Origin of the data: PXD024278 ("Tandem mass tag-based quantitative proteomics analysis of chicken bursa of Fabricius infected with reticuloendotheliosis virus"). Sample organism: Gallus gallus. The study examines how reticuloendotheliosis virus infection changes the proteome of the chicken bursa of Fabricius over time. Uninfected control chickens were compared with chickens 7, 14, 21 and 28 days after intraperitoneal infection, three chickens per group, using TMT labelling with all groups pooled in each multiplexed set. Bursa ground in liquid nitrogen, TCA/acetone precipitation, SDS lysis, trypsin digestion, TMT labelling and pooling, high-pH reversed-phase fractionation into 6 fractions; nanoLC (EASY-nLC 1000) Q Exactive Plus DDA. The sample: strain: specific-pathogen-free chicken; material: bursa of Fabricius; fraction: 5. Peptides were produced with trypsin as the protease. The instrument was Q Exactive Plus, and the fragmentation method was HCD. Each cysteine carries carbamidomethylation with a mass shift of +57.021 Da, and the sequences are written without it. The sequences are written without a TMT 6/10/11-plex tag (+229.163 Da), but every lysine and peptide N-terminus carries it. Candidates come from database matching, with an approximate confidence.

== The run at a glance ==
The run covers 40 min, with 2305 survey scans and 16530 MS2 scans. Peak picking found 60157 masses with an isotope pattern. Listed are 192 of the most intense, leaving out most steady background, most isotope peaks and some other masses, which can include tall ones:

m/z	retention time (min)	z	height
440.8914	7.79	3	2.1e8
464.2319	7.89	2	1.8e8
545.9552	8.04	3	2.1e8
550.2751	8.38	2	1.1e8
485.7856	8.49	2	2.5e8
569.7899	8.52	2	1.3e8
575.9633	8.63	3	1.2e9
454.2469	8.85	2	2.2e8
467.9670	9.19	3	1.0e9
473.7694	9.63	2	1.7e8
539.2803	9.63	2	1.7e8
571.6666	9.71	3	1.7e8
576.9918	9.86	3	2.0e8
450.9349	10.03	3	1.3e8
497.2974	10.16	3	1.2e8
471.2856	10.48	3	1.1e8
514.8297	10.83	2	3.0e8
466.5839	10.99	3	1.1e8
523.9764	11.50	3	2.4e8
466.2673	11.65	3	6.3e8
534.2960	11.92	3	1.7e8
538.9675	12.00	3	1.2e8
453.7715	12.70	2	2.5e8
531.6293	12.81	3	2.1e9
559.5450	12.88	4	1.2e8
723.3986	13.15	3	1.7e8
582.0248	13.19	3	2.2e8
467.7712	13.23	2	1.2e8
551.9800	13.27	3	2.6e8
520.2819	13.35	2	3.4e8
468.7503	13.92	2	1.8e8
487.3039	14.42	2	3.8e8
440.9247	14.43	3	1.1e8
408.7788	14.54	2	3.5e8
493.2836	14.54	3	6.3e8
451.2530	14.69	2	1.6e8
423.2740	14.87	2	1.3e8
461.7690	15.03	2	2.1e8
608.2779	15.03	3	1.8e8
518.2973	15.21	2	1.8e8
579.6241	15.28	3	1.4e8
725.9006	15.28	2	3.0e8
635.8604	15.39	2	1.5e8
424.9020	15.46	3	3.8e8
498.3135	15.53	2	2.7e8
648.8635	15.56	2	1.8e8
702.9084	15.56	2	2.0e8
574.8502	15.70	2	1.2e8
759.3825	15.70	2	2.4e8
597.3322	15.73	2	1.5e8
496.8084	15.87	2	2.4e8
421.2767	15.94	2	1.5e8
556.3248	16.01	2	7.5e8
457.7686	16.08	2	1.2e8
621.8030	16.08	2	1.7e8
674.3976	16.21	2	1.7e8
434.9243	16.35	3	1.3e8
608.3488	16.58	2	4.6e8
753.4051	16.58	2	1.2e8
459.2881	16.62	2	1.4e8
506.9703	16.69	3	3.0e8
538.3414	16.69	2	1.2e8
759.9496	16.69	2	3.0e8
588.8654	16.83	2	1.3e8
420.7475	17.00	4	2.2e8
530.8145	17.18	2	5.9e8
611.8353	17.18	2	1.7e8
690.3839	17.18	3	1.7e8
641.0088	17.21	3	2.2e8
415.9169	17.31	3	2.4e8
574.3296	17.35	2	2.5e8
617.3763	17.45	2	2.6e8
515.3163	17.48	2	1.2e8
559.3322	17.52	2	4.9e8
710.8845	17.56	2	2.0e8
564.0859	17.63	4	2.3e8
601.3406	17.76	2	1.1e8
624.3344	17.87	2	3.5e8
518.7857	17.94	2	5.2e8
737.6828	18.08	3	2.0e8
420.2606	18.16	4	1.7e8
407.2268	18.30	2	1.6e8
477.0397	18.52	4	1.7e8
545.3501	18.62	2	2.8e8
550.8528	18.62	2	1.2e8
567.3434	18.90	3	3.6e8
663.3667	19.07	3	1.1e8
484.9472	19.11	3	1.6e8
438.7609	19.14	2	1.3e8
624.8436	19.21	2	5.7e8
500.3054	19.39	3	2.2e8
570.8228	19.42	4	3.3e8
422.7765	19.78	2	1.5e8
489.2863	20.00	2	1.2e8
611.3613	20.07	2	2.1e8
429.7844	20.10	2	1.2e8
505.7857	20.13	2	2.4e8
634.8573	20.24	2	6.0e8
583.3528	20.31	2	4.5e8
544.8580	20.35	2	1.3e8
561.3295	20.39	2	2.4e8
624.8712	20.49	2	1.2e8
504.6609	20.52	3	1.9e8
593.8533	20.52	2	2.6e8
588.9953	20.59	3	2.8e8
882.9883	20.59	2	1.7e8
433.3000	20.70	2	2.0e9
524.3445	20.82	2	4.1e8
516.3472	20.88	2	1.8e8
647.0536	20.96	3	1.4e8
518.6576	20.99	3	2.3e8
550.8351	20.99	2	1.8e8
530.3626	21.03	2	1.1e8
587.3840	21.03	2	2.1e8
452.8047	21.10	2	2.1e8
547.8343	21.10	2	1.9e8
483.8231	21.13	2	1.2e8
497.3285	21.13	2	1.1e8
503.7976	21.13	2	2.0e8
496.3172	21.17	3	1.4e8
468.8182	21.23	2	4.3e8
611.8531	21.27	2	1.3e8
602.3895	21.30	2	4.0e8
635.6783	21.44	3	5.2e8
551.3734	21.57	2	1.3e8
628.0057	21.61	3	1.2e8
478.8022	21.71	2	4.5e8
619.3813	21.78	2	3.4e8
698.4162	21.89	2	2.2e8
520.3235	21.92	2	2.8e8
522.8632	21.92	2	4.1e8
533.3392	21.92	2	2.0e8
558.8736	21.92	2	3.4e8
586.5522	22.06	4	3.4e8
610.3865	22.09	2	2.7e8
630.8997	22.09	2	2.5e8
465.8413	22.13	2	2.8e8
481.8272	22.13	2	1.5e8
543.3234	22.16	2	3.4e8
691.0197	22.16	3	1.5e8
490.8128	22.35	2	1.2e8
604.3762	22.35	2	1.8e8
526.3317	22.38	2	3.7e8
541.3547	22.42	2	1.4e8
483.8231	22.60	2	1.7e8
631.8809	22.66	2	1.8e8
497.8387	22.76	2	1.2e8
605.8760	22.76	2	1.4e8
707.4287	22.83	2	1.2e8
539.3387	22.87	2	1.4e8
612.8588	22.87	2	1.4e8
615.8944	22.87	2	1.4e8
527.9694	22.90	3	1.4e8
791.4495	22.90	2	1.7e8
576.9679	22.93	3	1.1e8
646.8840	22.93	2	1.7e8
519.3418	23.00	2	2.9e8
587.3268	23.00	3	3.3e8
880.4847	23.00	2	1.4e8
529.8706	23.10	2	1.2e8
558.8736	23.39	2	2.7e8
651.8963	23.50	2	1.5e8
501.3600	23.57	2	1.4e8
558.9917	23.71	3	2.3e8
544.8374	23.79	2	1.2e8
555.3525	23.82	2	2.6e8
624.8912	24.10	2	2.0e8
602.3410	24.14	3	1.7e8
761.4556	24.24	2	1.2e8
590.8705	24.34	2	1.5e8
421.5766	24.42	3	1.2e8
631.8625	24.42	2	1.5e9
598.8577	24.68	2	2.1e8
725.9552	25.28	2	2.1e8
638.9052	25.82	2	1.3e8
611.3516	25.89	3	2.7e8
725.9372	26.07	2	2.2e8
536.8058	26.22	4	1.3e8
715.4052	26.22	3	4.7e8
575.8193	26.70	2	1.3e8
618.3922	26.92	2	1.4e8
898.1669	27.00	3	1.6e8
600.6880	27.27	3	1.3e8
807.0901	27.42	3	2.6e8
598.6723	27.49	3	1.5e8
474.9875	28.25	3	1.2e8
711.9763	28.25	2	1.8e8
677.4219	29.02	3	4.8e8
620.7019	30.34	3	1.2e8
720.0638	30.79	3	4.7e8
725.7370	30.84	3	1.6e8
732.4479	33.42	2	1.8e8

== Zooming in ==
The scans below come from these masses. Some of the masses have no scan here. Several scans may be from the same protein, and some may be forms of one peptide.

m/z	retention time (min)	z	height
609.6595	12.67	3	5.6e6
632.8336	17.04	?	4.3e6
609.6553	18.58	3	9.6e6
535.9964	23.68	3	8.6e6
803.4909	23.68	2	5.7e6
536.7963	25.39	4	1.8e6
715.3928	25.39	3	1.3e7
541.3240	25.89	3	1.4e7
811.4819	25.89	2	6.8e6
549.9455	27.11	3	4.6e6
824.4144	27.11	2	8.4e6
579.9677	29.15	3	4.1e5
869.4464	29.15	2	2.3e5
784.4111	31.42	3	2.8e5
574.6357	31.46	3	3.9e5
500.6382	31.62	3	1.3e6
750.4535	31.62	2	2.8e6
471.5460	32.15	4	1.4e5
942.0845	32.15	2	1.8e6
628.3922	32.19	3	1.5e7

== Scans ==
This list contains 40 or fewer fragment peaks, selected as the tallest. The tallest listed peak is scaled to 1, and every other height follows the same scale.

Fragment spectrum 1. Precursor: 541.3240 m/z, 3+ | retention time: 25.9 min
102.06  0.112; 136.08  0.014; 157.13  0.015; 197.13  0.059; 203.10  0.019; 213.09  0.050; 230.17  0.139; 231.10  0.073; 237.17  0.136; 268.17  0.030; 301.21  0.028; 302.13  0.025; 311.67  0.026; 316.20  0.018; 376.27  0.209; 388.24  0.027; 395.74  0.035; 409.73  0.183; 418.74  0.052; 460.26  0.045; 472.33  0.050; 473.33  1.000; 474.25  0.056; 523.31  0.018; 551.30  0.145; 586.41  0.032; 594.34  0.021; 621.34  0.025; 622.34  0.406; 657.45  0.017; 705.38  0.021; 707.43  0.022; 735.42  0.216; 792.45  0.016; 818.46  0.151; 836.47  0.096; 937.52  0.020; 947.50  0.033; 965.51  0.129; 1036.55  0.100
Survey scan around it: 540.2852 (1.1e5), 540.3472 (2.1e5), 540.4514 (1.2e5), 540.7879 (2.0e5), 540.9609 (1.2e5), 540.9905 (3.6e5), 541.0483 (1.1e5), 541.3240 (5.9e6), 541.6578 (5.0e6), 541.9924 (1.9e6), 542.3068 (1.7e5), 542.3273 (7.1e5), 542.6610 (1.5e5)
Peaks accounted for: 102.06 = Imm-E, 136.08 = Imm-Y, 203.10 = internal TE-28, 213.09 = internal TE-18, 230.17 = whole tag, 231.10 = internal TE, 237.17 = y2^2, 301.21 = b1, 302.13 = internal TEA, 376.27 = y1, 388.24 = b2, 473.33 = y2, 523.31 = a3, 551.30 = b3, 586.41 = y3, 594.34 = a4, 622.34 = b4, 657.45 = y4, 707.43 = a5, 735.42 = b5, 818.46 = b6-18, 836.47 = b6, 937.52 = a7, 947.50 = b7-18, 965.51 = b7, 1036.55 = b8
Peptide candidates:
  ASYALTEAIPK: firm
From: Xaa-Pro aminopeptidase 1 (XPNPEP1, A0A8V0ZD89)

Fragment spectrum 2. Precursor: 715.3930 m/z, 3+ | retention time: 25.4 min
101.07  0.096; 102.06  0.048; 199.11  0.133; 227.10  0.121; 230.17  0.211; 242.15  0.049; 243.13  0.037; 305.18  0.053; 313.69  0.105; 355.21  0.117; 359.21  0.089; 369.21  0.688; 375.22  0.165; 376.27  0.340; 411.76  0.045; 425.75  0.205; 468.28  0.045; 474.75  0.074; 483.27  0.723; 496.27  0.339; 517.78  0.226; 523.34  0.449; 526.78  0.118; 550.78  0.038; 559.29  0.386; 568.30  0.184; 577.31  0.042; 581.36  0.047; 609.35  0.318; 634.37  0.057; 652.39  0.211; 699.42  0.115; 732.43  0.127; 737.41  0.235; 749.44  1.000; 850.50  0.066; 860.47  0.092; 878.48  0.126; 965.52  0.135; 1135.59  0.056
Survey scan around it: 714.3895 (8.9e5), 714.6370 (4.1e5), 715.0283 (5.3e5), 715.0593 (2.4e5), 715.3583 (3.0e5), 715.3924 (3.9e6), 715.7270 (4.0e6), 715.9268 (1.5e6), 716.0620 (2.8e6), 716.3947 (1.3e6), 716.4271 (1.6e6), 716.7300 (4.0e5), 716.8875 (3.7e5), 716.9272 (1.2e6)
Peaks accounted for: 101.07 = Imm-Q, 102.06 = Imm-E, 199.11 = internal EP-28, 227.10 = internal EP, 230.17 = whole tag, 242.15 = internal LQ, 243.13 = internal LE, 305.18 = b3^2, 359.21 = b1, 369.21 = b4^2, 375.22 = y4^2, 376.27 = y1, 425.75 = b5^2, 468.28 = a2, 474.75 = b6-17^2, 483.27 = b6^2, 496.27 = b2, 517.78 = b7-18^2, 523.34 = y2, 526.78 = b7^2, 568.30 = b8-18^2, 577.31 = b8^2, 581.36 = a3, 609.35 = b3, 634.37 = y3-18, 652.39 = y3, 737.41 = b4, 749.44 = y4, 850.50 = b5, 860.47 = y5-18, 878.48 = y5, 965.52 = b6, 1135.59 = b8-18
Peptide candidates:
  EHLQLDSTLEPEFK: firm
From: Xaa-Pro aminopeptidase 1 (XPNPEP1, A0A8V0ZD89)

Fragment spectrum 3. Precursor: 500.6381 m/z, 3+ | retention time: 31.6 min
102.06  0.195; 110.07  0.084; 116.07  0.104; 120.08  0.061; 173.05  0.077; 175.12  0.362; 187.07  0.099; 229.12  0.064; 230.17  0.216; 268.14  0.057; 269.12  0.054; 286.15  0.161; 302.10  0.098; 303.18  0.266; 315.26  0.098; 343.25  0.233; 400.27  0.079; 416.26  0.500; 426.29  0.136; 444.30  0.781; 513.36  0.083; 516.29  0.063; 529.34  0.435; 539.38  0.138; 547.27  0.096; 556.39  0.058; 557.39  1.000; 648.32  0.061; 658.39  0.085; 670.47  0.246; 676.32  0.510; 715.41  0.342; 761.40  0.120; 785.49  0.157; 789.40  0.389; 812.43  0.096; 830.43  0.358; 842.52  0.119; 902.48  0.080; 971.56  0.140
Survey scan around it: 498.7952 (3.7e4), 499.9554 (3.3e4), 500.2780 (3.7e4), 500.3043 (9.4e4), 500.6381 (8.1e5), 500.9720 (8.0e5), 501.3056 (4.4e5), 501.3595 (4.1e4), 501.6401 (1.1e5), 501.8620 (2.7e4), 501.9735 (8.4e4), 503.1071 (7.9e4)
Peaks accounted for: 102.06 = Imm-E, 173.05 = internal DG, 175.12 = y1, 187.07 = internal GE, 229.12 = internal LD, 230.17 = whole tag, 286.15 = y2-17, 302.10 = internal DGE, 303.18 = y2, 315.26 = a1, 343.25 = b1, 416.26 = y3, 426.29 = b2-18, 444.30 = b2, 539.38 = b3-18, 557.39 = b3, 658.39 = y5, 670.47 = b4, 715.41 = y6, 785.49 = b5, 812.43 = y7-18, 830.43 = y7, 842.52 = b6, 971.56 = b7
Peptide candidates:
  LTLLDGELLQR: firm
From: Protein phosphatase 1F (PPM1F, A0A8V0ZS02)

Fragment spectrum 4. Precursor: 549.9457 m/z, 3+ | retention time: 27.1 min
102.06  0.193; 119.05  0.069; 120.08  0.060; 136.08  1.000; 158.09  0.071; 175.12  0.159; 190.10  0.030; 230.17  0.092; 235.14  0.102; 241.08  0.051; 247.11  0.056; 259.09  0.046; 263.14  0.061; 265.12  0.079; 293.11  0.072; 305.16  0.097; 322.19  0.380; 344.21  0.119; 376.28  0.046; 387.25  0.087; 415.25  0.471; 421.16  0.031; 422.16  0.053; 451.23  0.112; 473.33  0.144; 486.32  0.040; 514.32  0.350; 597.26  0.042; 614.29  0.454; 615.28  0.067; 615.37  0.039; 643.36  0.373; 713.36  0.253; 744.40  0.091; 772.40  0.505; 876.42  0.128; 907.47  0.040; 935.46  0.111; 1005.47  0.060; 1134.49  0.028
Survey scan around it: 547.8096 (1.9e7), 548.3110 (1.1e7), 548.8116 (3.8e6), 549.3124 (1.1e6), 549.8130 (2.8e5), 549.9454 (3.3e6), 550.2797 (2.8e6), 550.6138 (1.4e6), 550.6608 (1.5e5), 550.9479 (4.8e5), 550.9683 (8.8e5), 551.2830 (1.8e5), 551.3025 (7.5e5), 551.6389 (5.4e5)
Peaks accounted for: 102.06 = Imm-E, 120.08 = Imm-F, 136.08 = Imm-Y, 158.09 = y1-17, 175.12 = y1, 230.17 = whole tag, 235.14 = internal YV-28, 241.08 = internal EE-18, 259.09 = internal EE, 263.14 = internal YV, 265.12 = internal EY-28, 293.11 = internal EY, 305.16 = y2-17, 322.19 = y2, 344.21 = b1, 387.25 = a2, 415.25 = b2, 422.16 = internal EEY, 451.23 = y3, 486.32 = a3, 514.32 = b3, 597.26 = y4-17, 614.29 = y4, 643.36 = b4, 713.36 = y5, 744.40 = a5, 772.40 = b5, 876.42 = y6, 907.47 = a6, 935.46 = b6, 1005.47 = y7
Peptide candidates:
  NAVEEYVYEFR: firm
From: Heat shock protein 105 kDa (HSPH1, A0A8V0XZA9)

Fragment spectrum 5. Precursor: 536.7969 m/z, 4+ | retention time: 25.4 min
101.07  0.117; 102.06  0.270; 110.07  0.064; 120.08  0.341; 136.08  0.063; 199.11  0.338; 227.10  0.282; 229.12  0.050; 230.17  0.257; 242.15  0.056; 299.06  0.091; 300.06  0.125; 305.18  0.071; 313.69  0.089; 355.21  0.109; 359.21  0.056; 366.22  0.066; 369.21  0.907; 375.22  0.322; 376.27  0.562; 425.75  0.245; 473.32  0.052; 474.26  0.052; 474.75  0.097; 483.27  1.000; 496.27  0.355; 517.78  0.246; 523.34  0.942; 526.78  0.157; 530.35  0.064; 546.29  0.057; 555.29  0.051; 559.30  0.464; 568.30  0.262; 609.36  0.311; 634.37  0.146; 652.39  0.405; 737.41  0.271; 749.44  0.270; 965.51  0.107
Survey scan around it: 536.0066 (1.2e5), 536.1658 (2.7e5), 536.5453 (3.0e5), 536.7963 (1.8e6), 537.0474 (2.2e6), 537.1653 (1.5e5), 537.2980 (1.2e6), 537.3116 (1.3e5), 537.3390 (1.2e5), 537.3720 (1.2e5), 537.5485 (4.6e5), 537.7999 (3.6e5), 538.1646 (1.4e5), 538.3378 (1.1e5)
The same neutral mass as scan 2, at another charge and at about the same time. Recurring here: scan 2's b5^2, b6^2, b7^2, y1, y2, y3, y4 and y4^2.
Peaks accounted for: 101.07 = Imm-Q, 102.06 = Imm-E, 110.07 = Imm-H, 120.08 = Imm-F, 199.11 = internal EP-28, 227.10 = internal EP, 229.12 = internal LD, 230.17 = whole tag, 242.15 = internal LQ, 305.18 = b3^2, 359.21 = b1, 366.22 = y4-18^2, 369.21 = b4^2, 375.22 = y4^2, 376.27 = y1, 425.75 = b5^2, 474.26 = b6-18^2, 474.75 = b6-17^2, 483.27 = b6^2, 496.27 = b2, 517.78 = b7-18^2, 523.34 = y2, 526.78 = b7^2, 568.30 = b8-18^2, 609.36 = b3, 634.37 = y3-18, 652.39 = y3, 737.41 = b4, 749.44 = y4
Peptide candidates:
  EHLQLDSTLEPEFK: firm
From: Xaa-Pro aminopeptidase 1 (XPNPEP1, A0A8V0ZD89)

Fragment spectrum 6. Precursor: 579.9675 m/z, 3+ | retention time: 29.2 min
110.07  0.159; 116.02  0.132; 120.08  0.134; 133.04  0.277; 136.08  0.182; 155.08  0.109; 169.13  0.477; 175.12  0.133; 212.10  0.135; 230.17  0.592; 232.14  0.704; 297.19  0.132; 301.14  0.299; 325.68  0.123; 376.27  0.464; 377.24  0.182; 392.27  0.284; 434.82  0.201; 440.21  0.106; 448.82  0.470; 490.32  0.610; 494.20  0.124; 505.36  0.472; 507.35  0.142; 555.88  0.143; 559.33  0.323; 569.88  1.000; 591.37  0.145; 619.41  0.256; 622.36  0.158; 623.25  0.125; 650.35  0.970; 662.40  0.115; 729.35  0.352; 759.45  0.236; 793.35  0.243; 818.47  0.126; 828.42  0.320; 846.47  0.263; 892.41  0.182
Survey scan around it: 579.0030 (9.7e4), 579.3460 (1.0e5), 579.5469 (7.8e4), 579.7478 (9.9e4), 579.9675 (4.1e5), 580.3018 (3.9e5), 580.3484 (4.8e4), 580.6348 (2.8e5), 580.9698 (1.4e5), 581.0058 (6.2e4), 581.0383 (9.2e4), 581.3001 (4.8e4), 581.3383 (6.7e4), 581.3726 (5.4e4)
Peaks accounted for: 120.08 = Imm-F, 133.04 = Imm-C(cam), 175.12 = y1, 230.17 = whole tag, 232.14 = y2, 377.24 = b1, 490.32 = b2, 494.20 = y4, 622.36 = a3, 623.25 = y5, 650.35 = b3, 729.35 = y7-64, 793.35 = y7, 818.47 = a5, 828.42 = y8-64, 846.47 = b5, 892.41 = y8
Peptide candidates:
  FICPVVGLEM[Oxidation]N[Deamidated]GR: firm
From: Replication termination factor 2 (RTF2, Q5ZJN1)

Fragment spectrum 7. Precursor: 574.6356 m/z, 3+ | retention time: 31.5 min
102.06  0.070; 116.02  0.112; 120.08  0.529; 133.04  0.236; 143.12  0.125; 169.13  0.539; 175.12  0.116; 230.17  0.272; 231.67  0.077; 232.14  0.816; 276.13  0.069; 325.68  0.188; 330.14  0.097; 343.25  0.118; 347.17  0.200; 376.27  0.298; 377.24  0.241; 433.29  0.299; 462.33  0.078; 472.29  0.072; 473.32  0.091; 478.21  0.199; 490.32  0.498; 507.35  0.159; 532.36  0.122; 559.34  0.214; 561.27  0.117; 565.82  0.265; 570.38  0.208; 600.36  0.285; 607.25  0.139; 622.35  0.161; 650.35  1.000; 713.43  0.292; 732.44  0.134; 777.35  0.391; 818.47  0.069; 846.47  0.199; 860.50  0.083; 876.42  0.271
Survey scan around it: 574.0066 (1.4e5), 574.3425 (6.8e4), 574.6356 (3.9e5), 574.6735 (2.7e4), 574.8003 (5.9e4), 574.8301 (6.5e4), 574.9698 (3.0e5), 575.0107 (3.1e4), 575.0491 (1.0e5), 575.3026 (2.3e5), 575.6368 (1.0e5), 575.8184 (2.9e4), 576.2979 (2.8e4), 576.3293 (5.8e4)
Compared with scan 6, this peptide measures about 16.00 Da lighter. Recurring here: that scan's b1, b2, b3, b5, y1 and y2. Moved by the same mass: scan 6's y4 to 478.21, y5 to 607.25, y7 to 777.35, y8 to 876.42.
Peaks accounted for: 102.06 = Imm-E, 120.08 = Imm-F, 133.04 = Imm-C(cam), 175.12 = y1, 230.17 = whole tag, 232.14 = y2, 330.14 = y3-17, 347.17 = y3, 377.24 = b1, 462.33 = a2, 478.21 = y4, 490.32 = b2, 607.25 = y5, 622.35 = a3, 650.35 = b3, 777.35 = y7, 818.47 = a5, 846.47 = b5, 876.42 = y8
Peptide candidates:
  FICPVVGLEMN[Deamidated]GR: firm
From: Replication termination factor 2 (RTF2, Q5ZJN1)

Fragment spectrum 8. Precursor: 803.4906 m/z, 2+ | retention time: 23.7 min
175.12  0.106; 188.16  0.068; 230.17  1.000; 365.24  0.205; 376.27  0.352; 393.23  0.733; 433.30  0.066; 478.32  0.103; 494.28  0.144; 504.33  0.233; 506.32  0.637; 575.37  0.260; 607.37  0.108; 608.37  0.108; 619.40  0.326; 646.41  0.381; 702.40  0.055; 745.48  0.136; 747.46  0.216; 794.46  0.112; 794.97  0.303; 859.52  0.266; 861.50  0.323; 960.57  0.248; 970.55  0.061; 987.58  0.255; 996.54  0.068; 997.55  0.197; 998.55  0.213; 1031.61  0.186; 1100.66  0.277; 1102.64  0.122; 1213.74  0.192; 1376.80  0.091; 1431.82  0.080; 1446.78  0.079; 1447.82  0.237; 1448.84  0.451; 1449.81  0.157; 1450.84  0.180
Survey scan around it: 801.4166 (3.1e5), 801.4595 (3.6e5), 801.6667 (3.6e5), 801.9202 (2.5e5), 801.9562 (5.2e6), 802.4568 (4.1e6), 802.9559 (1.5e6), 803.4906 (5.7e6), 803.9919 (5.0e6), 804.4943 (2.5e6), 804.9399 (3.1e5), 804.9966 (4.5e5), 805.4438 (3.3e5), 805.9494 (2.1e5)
Peaks accounted for: 230.17 = whole tag, 365.24 = a1, 376.27 = y1, 393.23 = b1, 478.32 = a2, 504.33 = y2, 506.32 = b2, 575.37 = y3, 619.40 = b3, 646.41 = y4, 745.48 = y5, 747.46 = b4, 794.97 = precursor-17^2, 859.52 = y6, 861.50 = b5, 960.57 = b6, 970.55 = y7-17, 987.58 = y7, 1031.61 = b7, 1100.66 = y8, 1102.64 = b8, 1213.74 = y9
Peptide candidates:
  YIIQNVAAQK: firm
From: Heat shock protein 105 kDa (HSPH1, A0A8V0XZA9)

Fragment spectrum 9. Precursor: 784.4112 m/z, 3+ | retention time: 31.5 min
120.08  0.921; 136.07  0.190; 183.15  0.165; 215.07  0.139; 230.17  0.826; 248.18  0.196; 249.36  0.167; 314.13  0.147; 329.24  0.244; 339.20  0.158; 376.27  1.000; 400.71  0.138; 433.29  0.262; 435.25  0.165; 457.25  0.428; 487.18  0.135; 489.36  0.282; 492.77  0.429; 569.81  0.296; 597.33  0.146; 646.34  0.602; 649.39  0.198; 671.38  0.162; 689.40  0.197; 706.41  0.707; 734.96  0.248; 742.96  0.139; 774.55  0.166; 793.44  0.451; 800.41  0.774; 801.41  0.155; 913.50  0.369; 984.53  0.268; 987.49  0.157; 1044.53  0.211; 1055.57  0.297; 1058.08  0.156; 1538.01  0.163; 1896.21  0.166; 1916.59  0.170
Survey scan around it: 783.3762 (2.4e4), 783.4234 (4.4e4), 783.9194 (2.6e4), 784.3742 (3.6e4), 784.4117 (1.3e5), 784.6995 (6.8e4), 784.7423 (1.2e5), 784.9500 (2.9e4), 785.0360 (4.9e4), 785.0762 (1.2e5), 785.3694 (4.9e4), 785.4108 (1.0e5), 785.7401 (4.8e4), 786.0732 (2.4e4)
Peaks accounted for: 230.17 = whole tag, 339.20 = internal PGLA, 376.27 = y1, 489.36 = y2, 646.34 = b4, 649.39 = y3, 706.41 = y4, 793.44 = y5, 800.41 = b6, 913.50 = b7, 984.53 = b8, 987.49 = y18-17^2, 1055.57 = b9
Peptide candidates:
  MLGDPGLAATMEAASGCIK: firm
From: SKI2 subunit of superkiller complex (SKIV2L, A0A8V0ZZI7)

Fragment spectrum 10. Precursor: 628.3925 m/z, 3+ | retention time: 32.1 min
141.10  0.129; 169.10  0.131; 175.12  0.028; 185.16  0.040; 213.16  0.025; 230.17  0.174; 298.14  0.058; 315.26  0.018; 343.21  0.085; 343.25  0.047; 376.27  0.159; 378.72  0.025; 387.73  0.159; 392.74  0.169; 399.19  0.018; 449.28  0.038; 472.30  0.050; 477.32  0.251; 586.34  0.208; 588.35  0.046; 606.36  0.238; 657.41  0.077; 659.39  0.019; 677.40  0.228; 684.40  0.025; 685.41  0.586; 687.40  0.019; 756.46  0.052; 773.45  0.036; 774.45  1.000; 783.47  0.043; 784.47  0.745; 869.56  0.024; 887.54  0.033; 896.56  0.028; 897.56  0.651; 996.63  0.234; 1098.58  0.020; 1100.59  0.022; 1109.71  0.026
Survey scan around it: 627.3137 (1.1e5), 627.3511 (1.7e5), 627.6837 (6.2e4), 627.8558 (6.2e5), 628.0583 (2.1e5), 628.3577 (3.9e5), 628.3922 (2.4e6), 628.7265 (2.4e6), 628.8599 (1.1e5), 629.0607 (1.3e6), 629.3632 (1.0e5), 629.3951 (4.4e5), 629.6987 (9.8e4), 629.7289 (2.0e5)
Peaks accounted for: 141.10 = internal PA-28, 169.10 = internal PA, 185.16 = internal VL-28, 213.16 = internal VL, 230.17 = whole tag, 298.14 = internal PAE, 315.26 = a1, 343.25 = b1, 376.27 = y1, 378.72 = y5-18^2, 387.73 = y5^2, 399.19 = internal PAET, 472.30 = b2, 477.32 = y2, 586.34 = b3, 588.35 = y3-18, 606.36 = y3, 657.41 = a4, 659.39 = y4-18, 677.40 = y4, 685.41 = b4, 774.45 = y5, 784.47 = b5, 869.56 = a6, 887.54 = y6, 897.56 = b6, 996.63 = b7, 1109.71 = b8
Peptide candidates:
  IENVVLVIPAETK: firm
From: Xaa-Pro aminopeptidase 1 (XPNPEP1, A0A8V0ZD89)

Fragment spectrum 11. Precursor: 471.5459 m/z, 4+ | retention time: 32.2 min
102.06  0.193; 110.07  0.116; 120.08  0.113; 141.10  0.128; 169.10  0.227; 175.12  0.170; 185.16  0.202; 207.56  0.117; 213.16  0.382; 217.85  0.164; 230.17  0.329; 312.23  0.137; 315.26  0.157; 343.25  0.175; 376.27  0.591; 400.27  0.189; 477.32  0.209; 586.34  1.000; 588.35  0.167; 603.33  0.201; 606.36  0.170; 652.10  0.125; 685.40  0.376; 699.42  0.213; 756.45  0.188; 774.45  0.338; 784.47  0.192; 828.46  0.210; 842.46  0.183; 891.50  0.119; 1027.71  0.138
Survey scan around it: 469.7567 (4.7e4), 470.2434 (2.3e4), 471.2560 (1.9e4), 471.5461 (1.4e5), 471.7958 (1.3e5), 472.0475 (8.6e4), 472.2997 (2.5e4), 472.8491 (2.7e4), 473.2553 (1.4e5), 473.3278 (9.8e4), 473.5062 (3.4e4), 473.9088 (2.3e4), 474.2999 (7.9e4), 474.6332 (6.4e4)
The same neutral mass as scan 10, in a different charge state and at about the same time. Shared peaks include that scan's b1, b3, b4, b5, y1, y2, y3 and y5.
Peaks accounted for: 102.06 = Imm-E, 141.10 = internal PA-28, 169.10 = internal PA, 185.16 = internal VL-28, 213.16 = internal VL, 230.17 = whole tag, 312.23 = internal VVL, 315.26 = a1, 343.25 = b1, 376.27 = y1, 477.32 = y2, 586.34 = b3, 588.35 = y3-18, 606.36 = y3, 685.40 = b4, 756.45 = y5-18, 774.45 = y5, 784.47 = b5
Peptide candidates:
  IENVVLVIPAETK: firm
From: Xaa-Pro aminopeptidase 1 (XPNPEP1, A0A8V0ZD89)

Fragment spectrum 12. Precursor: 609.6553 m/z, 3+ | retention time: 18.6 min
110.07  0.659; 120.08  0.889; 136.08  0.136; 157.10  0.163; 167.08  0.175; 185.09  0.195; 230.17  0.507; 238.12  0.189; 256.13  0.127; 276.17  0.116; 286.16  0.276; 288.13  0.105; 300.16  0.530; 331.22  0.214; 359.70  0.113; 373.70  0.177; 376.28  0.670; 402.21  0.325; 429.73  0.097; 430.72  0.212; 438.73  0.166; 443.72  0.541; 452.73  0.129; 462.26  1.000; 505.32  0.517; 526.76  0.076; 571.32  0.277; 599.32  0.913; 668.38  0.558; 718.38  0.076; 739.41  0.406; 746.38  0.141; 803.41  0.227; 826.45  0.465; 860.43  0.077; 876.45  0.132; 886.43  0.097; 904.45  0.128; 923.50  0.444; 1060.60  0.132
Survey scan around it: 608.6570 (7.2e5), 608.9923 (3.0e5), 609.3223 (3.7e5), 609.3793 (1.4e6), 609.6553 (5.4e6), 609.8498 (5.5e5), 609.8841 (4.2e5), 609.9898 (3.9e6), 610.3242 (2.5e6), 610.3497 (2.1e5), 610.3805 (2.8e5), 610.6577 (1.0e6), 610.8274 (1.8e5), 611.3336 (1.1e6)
Peaks accounted for: 110.07 = Imm-H, 120.08 = Imm-F, 136.08 = Imm-Y, 157.10 = internal PS-28, 167.08 = internal PS-18, 185.09 = internal PS, 230.17 = whole tag, 238.12 = internal GTP-18, 256.13 = internal GTP, 300.16 = b3^2, 331.22 = b1, 373.70 = b4^2, 376.28 = y1, 402.21 = b5^2, 443.72 = b6-18^2, 452.73 = b6^2, 462.26 = b2, 505.32 = y2, 571.32 = a3, 599.32 = b3, 668.38 = y3, 739.41 = y4, 746.38 = b4, 803.41 = b5, 826.45 = y5, 904.45 = b6, 923.50 = y6
Peptide candidates:
  TMHFGTPSAYEK: firm
From: Xaa-Pro aminopeptidase 1 (XPNPEP1, A0A8V0ZD89)

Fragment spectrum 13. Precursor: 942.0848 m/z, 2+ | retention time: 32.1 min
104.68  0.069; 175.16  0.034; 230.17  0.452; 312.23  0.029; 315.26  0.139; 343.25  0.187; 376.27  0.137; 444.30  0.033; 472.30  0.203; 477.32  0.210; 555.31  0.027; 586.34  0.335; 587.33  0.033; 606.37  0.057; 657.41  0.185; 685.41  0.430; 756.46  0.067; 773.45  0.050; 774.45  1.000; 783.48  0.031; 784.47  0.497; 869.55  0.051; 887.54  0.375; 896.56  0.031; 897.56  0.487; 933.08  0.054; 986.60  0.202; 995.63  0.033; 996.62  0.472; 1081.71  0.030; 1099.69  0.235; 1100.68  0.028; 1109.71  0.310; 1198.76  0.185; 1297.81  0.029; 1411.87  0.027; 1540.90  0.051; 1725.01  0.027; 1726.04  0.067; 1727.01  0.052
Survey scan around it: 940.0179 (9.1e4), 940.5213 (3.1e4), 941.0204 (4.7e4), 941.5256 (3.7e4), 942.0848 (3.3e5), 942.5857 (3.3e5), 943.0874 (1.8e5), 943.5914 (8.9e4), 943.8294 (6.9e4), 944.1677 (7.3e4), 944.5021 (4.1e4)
The same neutral mass as scan 11, at another charge and at about the same time. Recurring here: that scan's b1, b3, b4, b5, y1, y2, y3 and y5.
Peaks accounted for: 230.17 = whole tag, 312.23 = internal VVL, 315.26 = a1, 343.25 = b1, 376.27 = y1, 444.30 = a2, 472.30 = b2, 477.32 = y2, 586.34 = b3, 606.37 = y3, 657.41 = a4, 685.41 = b4, 774.45 = y5, 784.47 = b5, 887.54 = y6, 897.56 = b6, 933.08 = precursor-18^2, 986.60 = y7, 996.62 = b7, 1081.71 = a8, 1099.69 = y8, 1109.71 = b8, 1198.76 = y9, 1411.87 = y11, 1540.90 = y12
Peptide candidates:
  IENVVLVIPAETK: firm
From: Xaa-Pro aminopeptidase 1 (XPNPEP1, A0A8V0ZD89)

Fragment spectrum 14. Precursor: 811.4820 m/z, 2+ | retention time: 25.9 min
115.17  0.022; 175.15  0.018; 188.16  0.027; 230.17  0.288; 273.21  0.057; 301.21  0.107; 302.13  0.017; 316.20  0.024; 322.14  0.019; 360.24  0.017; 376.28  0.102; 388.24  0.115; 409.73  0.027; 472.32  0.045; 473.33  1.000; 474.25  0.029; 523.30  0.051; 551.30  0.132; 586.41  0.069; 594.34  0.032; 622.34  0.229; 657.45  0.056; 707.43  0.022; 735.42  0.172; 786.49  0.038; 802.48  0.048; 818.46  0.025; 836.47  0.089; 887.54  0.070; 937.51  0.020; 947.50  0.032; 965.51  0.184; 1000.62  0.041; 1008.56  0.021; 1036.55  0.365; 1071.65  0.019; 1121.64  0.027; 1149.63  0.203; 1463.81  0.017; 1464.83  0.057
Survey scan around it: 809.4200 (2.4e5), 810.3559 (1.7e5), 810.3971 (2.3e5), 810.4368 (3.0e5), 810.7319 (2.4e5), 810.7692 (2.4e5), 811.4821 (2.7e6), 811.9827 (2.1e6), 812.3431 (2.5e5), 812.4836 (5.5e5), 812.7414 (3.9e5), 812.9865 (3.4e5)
Same neutral mass as scan 1, at another charge and at about the same time. Recurring here: scan 1's b5, b6, b7, b8, y1, y2, y3 and y4.
Peaks accounted for: 230.17 = whole tag, 273.21 = a1, 301.21 = b1, 302.13 = internal TEA, 322.14 = internal SYA, 360.24 = a2, 376.28 = y1, 388.24 = b2, 473.33 = y2, 523.30 = a3, 551.30 = b3, 586.41 = y3, 594.34 = a4, 622.34 = b4, 657.45 = y4, 707.43 = a5, 735.42 = b5, 786.49 = y5, 802.48 = precursor-18^2, 818.46 = b6-18, 836.47 = b6, 887.54 = y6, 937.51 = a7, 947.50 = b7-18, 965.51 = b7, 1000.62 = y7, 1008.56 = a8, 1036.55 = b8, 1071.65 = y8, 1121.64 = a9, 1149.63 = b9
Peptide candidates:
  ASYALTEAIPK: firm
From: Xaa-Pro aminopeptidase 1 (XPNPEP1, A0A8V0ZD89)

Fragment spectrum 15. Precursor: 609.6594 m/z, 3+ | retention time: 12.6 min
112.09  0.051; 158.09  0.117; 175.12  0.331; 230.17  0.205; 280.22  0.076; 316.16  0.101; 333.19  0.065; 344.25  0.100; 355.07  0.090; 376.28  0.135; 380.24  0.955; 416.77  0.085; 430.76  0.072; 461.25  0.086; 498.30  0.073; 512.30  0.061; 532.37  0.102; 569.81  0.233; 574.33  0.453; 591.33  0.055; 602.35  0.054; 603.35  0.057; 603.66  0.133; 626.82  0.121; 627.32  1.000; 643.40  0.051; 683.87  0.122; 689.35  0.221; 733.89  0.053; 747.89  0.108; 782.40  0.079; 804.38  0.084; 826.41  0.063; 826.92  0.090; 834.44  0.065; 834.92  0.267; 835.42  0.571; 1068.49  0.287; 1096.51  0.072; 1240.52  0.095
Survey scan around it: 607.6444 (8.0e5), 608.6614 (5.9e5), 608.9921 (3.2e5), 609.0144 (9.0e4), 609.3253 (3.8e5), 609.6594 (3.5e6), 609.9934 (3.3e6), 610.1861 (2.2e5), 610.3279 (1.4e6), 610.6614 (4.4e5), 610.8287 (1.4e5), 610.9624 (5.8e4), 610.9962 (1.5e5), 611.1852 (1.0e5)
Peaks accounted for: 112.09 = Imm-R-17, 158.09 = y1-17, 175.12 = y1, 230.17 = whole tag, 316.16 = y3-17, 333.19 = y3, 380.24 = b3^2, 430.76 = b4^2, 461.25 = y4, 512.30 = b5^2, 569.81 = b6^2, 574.33 = y5, 603.66 = precursor-18^3, 627.32 = b7^2, 683.87 = b8^2, 689.35 = y6, 747.89 = b9^2, 782.40 = b10-18^2, 804.38 = y7, 826.92 = b11^2, 1068.49 = y9, 1240.52 = y11
Peptide candidates:
  KGDTYDDIQSAR: firm
From: Replication termination factor 2 (RTF2, Q5ZJN1)

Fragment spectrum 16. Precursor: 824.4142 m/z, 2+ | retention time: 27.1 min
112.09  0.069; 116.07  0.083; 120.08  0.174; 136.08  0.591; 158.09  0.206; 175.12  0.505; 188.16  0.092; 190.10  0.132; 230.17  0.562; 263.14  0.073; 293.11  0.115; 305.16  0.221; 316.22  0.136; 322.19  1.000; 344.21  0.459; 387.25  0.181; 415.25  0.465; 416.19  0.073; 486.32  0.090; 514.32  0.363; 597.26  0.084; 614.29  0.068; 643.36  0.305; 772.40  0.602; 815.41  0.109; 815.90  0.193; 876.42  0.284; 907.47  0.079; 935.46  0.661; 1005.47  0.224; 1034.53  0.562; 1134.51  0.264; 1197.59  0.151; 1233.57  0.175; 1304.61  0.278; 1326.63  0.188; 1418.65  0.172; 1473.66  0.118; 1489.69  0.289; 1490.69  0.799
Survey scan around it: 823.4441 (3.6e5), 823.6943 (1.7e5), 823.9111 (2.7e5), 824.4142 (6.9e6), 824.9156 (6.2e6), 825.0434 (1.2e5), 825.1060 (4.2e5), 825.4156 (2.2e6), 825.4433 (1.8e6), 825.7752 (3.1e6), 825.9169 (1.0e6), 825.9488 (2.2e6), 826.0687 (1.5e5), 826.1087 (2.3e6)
Same neutral mass as scan 4, in a different charge state and at about the same time. Shared peaks include that scan's b4, b5, b6, y1, y2, y4, y6 and y7.
Peaks accounted for: 112.09 = Imm-R-17, 120.08 = Imm-F, 136.08 = Imm-Y, 158.09 = y1-17, 175.12 = y1, 230.17 = whole tag, 263.14 = internal YV, 293.11 = internal EY, 305.16 = y2-17, 316.22 = a1, 322.19 = y2, 344.21 = b1, 387.25 = a2, 415.25 = b2, 486.32 = a3, 514.32 = b3, 597.26 = y4-17, 614.29 = y4, 643.36 = b4, 772.40 = b5, 815.41 = precursor-18^2, 815.90 = precursor-17^2, 876.42 = y6, 907.47 = a6, 935.46 = b6, 1005.47 = y7, 1034.53 = b7, 1134.51 = y8, 1197.59 = b8, 1233.57 = y9, 1304.61 = y10, 1326.63 = b9
Peptide candidates:
  NAVEEYVYEFR: firm
From: Heat shock protein 105 kDa (HSPH1, A0A8V0XZA9)

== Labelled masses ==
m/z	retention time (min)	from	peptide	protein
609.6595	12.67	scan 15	KGDTYDDIQSAR	RTF2
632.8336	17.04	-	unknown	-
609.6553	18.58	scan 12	TMHFGTPSAYEK	XPNPEP1
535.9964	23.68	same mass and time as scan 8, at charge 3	YIIQNVAAQK	HSPH1
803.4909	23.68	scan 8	YIIQNVAAQK	HSPH1
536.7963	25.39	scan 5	EHLQLDSTLEPEFK	XPNPEP1
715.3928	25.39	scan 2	EHLQLDSTLEPEFK	XPNPEP1
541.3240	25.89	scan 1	ASYALTEAIPK	XPNPEP1
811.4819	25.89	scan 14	ASYALTEAIPK	XPNPEP1
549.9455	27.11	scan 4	NAVEEYVYEFR	HSPH1
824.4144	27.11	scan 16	NAVEEYVYEFR	HSPH1
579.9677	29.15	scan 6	FICPVVGLEM[Oxidation]N[Deamidated]GR	RTF2
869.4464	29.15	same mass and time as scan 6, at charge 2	FICPVVGLEM[Oxidation]N[Deamidated]GR	RTF2
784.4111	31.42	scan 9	MLGDPGLAATMEAASGCIK	SKIV2L
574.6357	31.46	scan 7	FICPVVGLEMN[Deamidated]GR	RTF2
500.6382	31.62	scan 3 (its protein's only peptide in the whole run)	LTLLDGELLQR	PPM1F (rests on one peptide)
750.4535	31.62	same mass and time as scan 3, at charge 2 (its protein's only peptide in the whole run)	LTLLDGELLQR	PPM1F (rests on one peptide)
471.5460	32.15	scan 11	IENVVLVIPAETK	XPNPEP1
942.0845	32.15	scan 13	IENVVLVIPAETK	XPNPEP1
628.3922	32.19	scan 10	IENVVLVIPAETK	XPNPEP1

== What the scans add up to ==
- Scans 1, 2, 5, 10, 11, 12, 13 and 14: 4 peptides of Xaa-Pro aminopeptidase 1 (XPNPEP1, A0A8V0ZD89). These scans cover residues 249-262, 294-304, 430-441 and 536-548 of its 623 residues.
- Scans 4, 8 and 16: 2 peptides of Heat shock protein 105 kDa (HSPH1, A0A8V0XZA9). These scans cover residues 462-471 and 632-642 of its 852 residues.
- Scans 6, 7 and 15: 2 peptides of Replication termination factor 2 (RTF2, Q5ZJN1). These scans cover residues 107-131 of its 306 residues.